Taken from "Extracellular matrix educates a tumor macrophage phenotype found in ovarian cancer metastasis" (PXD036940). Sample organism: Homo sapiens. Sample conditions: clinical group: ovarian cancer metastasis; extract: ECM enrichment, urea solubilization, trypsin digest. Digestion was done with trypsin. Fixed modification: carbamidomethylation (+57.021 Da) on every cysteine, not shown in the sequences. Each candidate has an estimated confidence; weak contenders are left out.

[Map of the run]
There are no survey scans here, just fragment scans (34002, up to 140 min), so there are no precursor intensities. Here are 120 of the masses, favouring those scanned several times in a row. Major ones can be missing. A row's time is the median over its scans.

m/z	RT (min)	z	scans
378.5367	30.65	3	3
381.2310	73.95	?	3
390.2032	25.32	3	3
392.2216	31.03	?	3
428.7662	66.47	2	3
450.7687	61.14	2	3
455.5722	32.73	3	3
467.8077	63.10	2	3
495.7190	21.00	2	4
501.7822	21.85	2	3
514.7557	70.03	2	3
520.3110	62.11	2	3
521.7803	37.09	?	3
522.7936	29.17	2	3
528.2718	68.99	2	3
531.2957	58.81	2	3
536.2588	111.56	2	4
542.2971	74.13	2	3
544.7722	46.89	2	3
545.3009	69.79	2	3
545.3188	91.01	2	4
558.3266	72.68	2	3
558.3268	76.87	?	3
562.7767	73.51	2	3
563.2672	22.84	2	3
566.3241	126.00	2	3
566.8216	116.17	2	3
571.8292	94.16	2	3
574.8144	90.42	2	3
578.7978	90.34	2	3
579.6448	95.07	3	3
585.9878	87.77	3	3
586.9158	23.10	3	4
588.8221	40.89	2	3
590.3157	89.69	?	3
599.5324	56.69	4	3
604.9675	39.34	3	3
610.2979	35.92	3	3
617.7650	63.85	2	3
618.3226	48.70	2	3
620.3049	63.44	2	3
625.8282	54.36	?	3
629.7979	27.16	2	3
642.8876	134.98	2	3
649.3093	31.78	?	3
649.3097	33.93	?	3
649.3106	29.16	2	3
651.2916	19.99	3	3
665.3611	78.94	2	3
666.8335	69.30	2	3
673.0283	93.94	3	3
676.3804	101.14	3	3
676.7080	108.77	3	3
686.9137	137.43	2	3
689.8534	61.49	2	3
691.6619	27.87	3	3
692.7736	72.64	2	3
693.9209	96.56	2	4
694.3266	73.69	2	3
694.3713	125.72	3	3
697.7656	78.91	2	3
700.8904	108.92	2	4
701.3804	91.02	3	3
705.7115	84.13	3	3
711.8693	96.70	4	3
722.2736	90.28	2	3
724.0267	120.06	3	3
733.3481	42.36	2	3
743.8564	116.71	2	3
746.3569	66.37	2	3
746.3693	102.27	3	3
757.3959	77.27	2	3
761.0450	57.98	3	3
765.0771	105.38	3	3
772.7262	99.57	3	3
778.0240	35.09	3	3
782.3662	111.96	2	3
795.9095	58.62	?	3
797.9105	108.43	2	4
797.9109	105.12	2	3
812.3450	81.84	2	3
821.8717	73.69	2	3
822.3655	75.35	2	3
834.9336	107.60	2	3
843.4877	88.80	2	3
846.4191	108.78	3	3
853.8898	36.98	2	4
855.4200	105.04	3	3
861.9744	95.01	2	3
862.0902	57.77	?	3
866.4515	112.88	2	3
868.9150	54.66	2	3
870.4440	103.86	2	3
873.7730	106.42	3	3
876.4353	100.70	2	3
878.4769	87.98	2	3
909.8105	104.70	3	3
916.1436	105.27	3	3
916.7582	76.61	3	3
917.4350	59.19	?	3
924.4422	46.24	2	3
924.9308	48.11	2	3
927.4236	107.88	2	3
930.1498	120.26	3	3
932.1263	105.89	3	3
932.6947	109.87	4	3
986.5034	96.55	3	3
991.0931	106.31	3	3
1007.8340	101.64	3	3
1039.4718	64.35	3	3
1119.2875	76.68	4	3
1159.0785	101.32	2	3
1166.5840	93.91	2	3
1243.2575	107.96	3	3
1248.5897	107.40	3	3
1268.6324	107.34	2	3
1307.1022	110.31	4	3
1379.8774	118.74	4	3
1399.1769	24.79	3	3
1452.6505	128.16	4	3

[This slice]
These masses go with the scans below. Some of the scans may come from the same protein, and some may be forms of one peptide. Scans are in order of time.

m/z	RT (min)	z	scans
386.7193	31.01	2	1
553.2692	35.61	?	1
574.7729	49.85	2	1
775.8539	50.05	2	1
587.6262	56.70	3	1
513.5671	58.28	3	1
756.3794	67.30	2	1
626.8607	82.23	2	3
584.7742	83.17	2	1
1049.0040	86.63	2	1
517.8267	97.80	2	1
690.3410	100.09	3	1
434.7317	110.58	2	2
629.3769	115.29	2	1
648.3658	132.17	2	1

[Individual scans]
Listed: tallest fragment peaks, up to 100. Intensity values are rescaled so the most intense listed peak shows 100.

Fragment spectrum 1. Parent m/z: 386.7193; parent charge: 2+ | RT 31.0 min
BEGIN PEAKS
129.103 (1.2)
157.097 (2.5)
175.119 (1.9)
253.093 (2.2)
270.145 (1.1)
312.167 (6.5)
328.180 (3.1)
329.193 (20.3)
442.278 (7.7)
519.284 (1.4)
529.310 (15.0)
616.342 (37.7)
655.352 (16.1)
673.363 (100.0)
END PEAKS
Candidate: VGSSLPGR (0.99)
Matched peaks: 129.103 (a2), 157.097 (b2), 175.119 (y1), 312.167 (y3-NH3), 328.180 (y7-H2O²⁺), 329.193 (y3), 442.278 (y4), 529.310 (y5), 616.342 (y6), 655.352 (y7-H2O), 673.363 (y7)

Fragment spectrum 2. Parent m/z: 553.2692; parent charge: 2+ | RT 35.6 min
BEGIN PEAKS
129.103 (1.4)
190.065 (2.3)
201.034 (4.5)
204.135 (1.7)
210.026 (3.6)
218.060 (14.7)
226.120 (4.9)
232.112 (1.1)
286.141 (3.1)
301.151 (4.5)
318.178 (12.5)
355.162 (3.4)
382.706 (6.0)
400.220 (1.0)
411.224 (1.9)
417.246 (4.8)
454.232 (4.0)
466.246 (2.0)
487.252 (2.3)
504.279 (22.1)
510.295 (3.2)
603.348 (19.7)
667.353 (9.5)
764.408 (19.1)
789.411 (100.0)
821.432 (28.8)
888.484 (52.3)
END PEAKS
Candidate: GCVGEVSVNGK (0.99)
Matched peaks: 129.103 (y1-H2O), 190.065 (a2), 204.135 (y2), 218.060 (b2), 286.141 (internal VGE), 301.151 (y3-NH3), 318.178 (y3), 400.220 (y4-NH3), 417.246 (y4), 487.252 (y5-NH3), 504.279 (y5), 603.348 (y6), 789.411 (y8), 888.484 (y9)

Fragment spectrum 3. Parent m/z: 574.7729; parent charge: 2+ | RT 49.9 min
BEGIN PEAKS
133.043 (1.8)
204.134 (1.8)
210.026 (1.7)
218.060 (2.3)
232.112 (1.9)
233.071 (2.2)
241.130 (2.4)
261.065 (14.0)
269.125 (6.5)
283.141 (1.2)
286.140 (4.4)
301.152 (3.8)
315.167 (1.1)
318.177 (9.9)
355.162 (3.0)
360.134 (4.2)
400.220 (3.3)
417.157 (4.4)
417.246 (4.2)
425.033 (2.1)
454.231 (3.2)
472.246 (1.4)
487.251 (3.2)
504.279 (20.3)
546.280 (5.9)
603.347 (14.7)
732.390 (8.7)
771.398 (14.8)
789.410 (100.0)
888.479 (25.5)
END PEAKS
Against scan 2, the neutral mass is about 43.01 Da heavier. The peaks in common include that scan's y2, y3, y4, y5, y6, y8 and y9. Moved by the same mass: scan 2's b2 to 261.065.
Candidate: [Carbamyl]-GCVGEVSVNGK (0.90)
Matched peaks: 133.043 (Imm-C(cam)), 204.134 (y2), 233.071 (a2), 261.065 (b2), 286.140 (internal VGE), 301.152 (y3-NH3), 318.177 (y3), 360.134 (b3), 400.220 (y4-NH3), 417.157 (b4), 417.246 (y4), 487.251 (y5-NH3), 504.279 (y5), 603.347 (y6), 732.390 (y7), 771.398 (y8-H2O), 789.410 (y8), 888.479 (y9)

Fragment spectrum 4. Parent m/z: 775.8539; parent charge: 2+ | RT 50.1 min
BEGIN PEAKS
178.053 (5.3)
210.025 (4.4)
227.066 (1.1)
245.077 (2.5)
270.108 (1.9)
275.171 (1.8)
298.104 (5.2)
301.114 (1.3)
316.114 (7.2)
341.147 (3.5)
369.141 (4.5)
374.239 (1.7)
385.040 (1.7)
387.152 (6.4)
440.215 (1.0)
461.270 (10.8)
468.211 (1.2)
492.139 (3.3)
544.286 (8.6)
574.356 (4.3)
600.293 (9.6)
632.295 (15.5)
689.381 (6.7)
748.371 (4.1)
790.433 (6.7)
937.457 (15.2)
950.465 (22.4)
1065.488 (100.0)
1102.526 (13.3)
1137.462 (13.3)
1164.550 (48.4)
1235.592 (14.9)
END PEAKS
Candidate: EDAAVN[Deamidated]CTDISVQK (0.99)
Matched peaks: 227.066 (b2-H2O), 245.077 (b2), 275.171 (y2), 298.104 (b3-H2O), 316.114 (b3), 369.141 (b4-H2O), 374.239 (y3), 387.152 (b4), 461.270 (y4), 468.211 (b5-H2O), 492.139 (internal N[Deamidated]CTD), 574.356 (y5), 689.381 (y6), 790.433 (y7), 950.465 (y8), 1065.488 (y9), 1164.550 (y10), 1235.592 (y11)

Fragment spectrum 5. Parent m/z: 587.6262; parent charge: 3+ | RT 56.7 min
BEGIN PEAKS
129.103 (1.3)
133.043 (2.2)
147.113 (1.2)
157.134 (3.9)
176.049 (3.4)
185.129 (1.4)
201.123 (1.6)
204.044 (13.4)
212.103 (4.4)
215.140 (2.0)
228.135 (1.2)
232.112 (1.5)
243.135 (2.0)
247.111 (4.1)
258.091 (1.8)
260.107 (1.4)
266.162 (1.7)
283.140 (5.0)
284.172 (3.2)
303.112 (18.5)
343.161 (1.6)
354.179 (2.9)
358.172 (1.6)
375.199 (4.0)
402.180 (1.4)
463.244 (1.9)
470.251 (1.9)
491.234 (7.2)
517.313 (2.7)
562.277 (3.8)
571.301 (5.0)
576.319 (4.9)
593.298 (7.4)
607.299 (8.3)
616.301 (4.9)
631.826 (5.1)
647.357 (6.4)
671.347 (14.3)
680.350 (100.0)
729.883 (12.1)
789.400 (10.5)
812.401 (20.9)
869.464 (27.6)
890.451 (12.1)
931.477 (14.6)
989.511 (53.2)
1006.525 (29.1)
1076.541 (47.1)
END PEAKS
Candidate: [Carbamyl]-CVVPGQAHAQVTWHK (0.90)
Matched peaks: 129.103 (y1-H2O), 133.043 (Imm-C(cam)), 147.113 (y1), 176.049 (a1), 201.123 (internal VT), 204.044 (b1), 228.135 (internal QV), 266.162 (y2-H2O), 283.140 (internal PGQ), 284.172 (y2), 303.112 (b2), 354.179 (internal PGQA), 402.180 (b3), 470.251 (y3), 491.234 (internal PGQAH), 562.277 (internal PGQAHA), 571.301 (y4), 631.826 (y11²⁺), 671.347 (y12-H2O²⁺), 680.350 (y12²⁺), 729.883 (y13²⁺), 869.464 (y7), 1006.525 (y8)

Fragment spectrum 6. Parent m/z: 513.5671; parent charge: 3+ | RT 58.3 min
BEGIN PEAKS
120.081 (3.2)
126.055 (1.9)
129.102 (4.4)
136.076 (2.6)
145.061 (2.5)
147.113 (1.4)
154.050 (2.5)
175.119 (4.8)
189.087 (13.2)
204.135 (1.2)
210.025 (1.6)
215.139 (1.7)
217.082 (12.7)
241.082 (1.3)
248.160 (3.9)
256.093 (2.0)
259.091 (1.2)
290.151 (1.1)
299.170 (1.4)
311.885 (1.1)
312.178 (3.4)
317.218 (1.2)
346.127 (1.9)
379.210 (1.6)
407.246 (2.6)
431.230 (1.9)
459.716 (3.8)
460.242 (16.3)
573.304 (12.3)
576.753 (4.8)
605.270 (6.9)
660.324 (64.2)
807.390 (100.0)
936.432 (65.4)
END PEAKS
Candidate: SEIGSEEFSNFHR (0.99)
Matched peaks: 120.081 (Imm-F), 145.061 (internal GS), 175.119 (y1), 189.087 (a2), 217.082 (b2), 241.082 (internal EE-H2O), 259.091 (internal EE), 312.178 (y2), 346.127 (internal SEE), 459.716 (y7-H2O²⁺), 576.753 (y9²⁺), 605.270 (y10²⁺), 660.324 (y5), 807.390 (y6), 936.432 (y7)

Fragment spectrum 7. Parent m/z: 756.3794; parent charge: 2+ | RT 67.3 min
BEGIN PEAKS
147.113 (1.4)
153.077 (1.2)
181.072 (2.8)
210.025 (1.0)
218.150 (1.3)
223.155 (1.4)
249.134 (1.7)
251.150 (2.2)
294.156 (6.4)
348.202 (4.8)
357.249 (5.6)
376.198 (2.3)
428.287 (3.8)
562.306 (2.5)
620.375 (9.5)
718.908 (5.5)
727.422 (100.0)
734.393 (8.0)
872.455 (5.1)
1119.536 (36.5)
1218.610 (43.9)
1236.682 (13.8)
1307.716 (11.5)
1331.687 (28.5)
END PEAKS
Candidate: [Carbamyl]-HLVESTNEMAPLK (0.90)
Matched peaks: 147.113 (y1), 153.077 (a1), 181.072 (b1), 294.156 (b2), 357.249 (y3), 428.287 (y4), 1119.536 (y10), 1218.610 (y11), 1331.687 (y12)

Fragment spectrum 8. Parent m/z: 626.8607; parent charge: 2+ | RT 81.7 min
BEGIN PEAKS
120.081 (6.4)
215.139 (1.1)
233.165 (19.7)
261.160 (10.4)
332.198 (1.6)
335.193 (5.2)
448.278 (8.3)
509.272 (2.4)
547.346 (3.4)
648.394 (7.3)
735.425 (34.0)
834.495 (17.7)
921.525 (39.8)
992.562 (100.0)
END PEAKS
Candidate: FLASVSTVLTSK (0.99)
Matched peaks: 120.081 (Imm-F), 215.139 (internal LT), 233.165 (a2), 261.160 (b2), 332.198 (b3), 335.193 (y3), 448.278 (y4), 547.346 (y5), 648.394 (y6), 735.425 (y7), 834.495 (y8), 921.525 (y9), 992.562 (y10)

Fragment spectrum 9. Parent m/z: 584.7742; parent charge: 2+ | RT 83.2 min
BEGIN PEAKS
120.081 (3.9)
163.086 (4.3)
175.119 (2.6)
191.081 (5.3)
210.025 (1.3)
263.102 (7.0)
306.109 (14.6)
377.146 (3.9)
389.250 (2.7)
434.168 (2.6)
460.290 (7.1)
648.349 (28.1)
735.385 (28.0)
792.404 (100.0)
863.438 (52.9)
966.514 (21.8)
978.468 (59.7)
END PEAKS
Candidate: [Carbamyl]-FDAGSGMATIR (0.85)
Matched peaks: 120.081 (Imm-F), 163.086 (a1), 175.119 (y1), 191.081 (b1), 306.109 (b2), 377.146 (b3), 389.250 (y3), 434.168 (b4), 460.290 (y4), 648.349 (y6), 735.385 (y7), 792.404 (y8), 863.438 (y9), 978.468 (y10)

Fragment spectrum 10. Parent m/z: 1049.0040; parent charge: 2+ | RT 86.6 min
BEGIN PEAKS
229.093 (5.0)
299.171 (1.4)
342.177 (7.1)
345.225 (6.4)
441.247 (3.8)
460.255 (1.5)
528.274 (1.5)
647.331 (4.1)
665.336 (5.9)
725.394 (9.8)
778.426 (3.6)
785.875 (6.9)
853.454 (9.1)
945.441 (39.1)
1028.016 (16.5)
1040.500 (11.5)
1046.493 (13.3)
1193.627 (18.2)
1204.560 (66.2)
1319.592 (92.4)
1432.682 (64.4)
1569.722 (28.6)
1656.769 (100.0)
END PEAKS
Candidate: [Carbamyl]-NALVSHLDGTTPVCEDIGR (0.80)
Matched peaks: 229.093 (b2), 342.177 (b3), 345.225 (y3), 441.247 (b4), 460.255 (y4), 528.274 (b5), 647.331 (b6-H2O), 665.336 (b6), 778.426 (b7), 945.441 (y8), 1040.500 (prec-NH3²⁺), 1046.493 (y9), 1204.560 (y11), 1319.592 (y12), 1432.682 (y13), 1569.722 (y14), 1656.769 (y15)

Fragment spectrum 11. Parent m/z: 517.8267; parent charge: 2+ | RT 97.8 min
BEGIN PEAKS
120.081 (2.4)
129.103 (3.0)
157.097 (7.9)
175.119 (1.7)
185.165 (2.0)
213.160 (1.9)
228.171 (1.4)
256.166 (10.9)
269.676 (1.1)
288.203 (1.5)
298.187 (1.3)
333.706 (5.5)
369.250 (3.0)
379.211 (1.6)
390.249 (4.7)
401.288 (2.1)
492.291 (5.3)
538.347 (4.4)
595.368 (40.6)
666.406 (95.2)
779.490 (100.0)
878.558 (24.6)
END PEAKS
Candidate: [Carbamyl]-LVIAGHLLR (0.85)
Matched peaks: 129.103 (a1), 157.097 (b1), 175.119 (y1), 185.165 (internal VI-CO), 213.160 (internal VI), 228.171 (a2), 256.166 (b2), 269.676 (y4²⁺), 288.203 (y2), 298.187 (y5²⁺), 333.706 (y6²⁺), 369.250 (b3), 379.211 (internal IAGH), 390.249 (y7²⁺), 401.288 (y3), 538.347 (y4), 595.368 (y5), 666.406 (y6), 779.490 (y7), 878.558 (y8)

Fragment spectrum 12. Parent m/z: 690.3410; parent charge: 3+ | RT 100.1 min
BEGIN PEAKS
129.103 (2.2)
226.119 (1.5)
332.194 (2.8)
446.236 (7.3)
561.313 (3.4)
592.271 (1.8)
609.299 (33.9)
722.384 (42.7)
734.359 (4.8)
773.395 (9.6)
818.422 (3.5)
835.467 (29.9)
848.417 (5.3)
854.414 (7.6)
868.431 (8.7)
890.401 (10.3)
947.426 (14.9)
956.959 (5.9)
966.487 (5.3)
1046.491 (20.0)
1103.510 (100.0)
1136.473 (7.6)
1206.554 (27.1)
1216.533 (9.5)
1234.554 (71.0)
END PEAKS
Candidate: [Carbamyl]-ITFRPDSADGMLLYNGQK (0.85)
Matched peaks: 129.103 (a1), 332.194 (y3), 446.236 (y4), 561.313 (b4), 592.271 (y5-NH3), 609.299 (y5), 722.384 (y6), 773.395 (b6), 835.467 (y7), 956.959 (y17²⁺), 1046.491 (b9), 1103.510 (b10), 1206.554 (a11), 1216.533 (b11-H2O), 1234.554 (b11)

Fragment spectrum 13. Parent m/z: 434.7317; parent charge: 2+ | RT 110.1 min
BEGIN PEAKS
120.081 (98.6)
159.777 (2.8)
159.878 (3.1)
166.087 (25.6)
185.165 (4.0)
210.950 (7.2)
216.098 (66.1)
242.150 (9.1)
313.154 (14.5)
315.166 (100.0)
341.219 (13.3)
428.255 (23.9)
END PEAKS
Candidate: SQVLQFF (0.98)
Matched peaks: 120.081 (Imm-F), 166.087 (y1), 216.098 (b2), 242.150 (internal LQ), 313.154 (y2), 315.166 (b3), 341.219 (internal QVL), 428.255 (b4)

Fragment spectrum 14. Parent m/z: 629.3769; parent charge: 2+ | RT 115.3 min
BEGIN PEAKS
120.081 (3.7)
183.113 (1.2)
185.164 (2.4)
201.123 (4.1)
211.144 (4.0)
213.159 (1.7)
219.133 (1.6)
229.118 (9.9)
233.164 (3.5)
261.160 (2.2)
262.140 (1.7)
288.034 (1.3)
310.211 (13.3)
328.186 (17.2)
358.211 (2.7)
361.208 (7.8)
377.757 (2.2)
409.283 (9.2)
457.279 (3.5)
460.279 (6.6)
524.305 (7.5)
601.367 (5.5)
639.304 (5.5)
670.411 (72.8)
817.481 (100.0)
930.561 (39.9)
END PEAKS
Candidate: LDVLFPLVVDK (0.99)
Matched peaks: 120.081 (Imm-F), 185.164 (internal VL-CO), 201.123 (a2), 211.144 (internal PL), 213.159 (internal VL), 229.118 (b2), 233.164 (internal LF-CO), 261.160 (internal LF), 262.140 (y2), 310.211 (internal PLV), 328.186 (b3), 358.211 (internal LFP), 361.208 (y3), 409.283 (internal PLVV), 457.279 (internal VLFP), 460.279 (y4), 524.305 (internal PLVVD), 670.411 (y6), 817.481 (y7), 930.561 (y8)

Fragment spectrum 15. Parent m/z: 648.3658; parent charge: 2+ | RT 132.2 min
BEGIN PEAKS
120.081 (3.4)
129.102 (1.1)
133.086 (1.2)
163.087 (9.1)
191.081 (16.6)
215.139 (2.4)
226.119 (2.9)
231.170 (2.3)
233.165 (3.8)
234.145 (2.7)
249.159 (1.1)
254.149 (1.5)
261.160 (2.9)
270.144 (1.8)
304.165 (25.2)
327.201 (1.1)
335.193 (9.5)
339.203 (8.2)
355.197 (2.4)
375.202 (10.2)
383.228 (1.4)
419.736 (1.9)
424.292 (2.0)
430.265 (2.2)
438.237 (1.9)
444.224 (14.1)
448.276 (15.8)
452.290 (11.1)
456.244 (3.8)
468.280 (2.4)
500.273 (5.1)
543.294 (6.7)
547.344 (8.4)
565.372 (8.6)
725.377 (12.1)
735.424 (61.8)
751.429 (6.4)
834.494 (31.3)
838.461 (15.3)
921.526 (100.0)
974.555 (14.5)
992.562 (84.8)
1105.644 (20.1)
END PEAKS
Relative to scan 8, the neutral mass is about 43.01 Da heavier. The peaks in common include scan 8's y3, y4, y5, y7, y8, y9 and y10. Shifted by that mass: scan 8's b2 to 304.165, b3 to 375.202.
Candidate: [Carbamyl]-FLASVSTVLTSK (0.85)
Matched peaks: 120.081 (Imm-F), 129.102 (y1-H2O), 163.087 (a1), 191.081 (b1), 215.139 (internal LT), 234.145 (y2), 304.165 (b2), 335.193 (y3), 375.202 (b3), 430.265 (y4-H2O), 444.224 (b4-H2O), 448.276 (y4), 543.294 (b5-H2O), 547.344 (y5), 735.424 (y7), 834.494 (y8), 921.526 (y9), 974.555 (y10-H2O), 992.562 (y10), 1105.644 (y11)

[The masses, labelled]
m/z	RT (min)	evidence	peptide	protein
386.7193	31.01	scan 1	VGSSLPGR	HSPG2
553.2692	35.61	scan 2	GCVGEVSVNGK	HSPG2
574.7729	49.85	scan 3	[Carbamyl]-GCVGEVSVNGK	HSPG2
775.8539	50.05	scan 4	EDAAVN[Deamidated]CTDISVQK	CD163
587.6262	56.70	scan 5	[Carbamyl]-CVVPGQAHAQVTWHK	HSPG2
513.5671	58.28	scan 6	SEIGSEEFSNFHR	UGGT1
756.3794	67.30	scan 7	[Carbamyl]-HLVESTNEMAPLK	UGGT1
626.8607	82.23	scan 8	FLASVSTVLTSK	HBA1 (or a close relative)
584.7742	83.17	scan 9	[Carbamyl]-FDAGSGMATIR	HSPG2
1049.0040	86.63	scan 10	[Carbamyl]-NALVSHLDGTTPVCEDIGR (uncertain)	UQCRC1, if the peptide is right
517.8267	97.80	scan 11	[Carbamyl]-LVIAGHLLR	ACADS
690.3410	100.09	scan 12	[Carbamyl]-ITFRPDSADGMLLYNGQK	HSPG2
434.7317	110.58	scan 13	SQVLQFF	CD36
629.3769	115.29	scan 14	LDVLFPLVVDK	UGGT1
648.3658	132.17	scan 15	[Carbamyl]-FLASVSTVLTSK	HBA1 (or a close relative)

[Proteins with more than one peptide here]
- Scans 1, 2, 3, 5, 9 and 12: 5 peptides of Basement membrane-specific heparan sulfate proteoglycan core protein (HSPG2, P98160). These scans cover residues 2173-2187, 3335-3342, 3690-3707, 3737-3747 and 4075-4085 of its 4391 residues.
- Scans 6, 7 and 14: 3 peptides of UDP-glucose:glycoprotein glucosyltransferase 1 (UGGT1, Q9NYU2). These scans cover residues 200-212, 307-319 and 1343-1353 of its 1555 residues.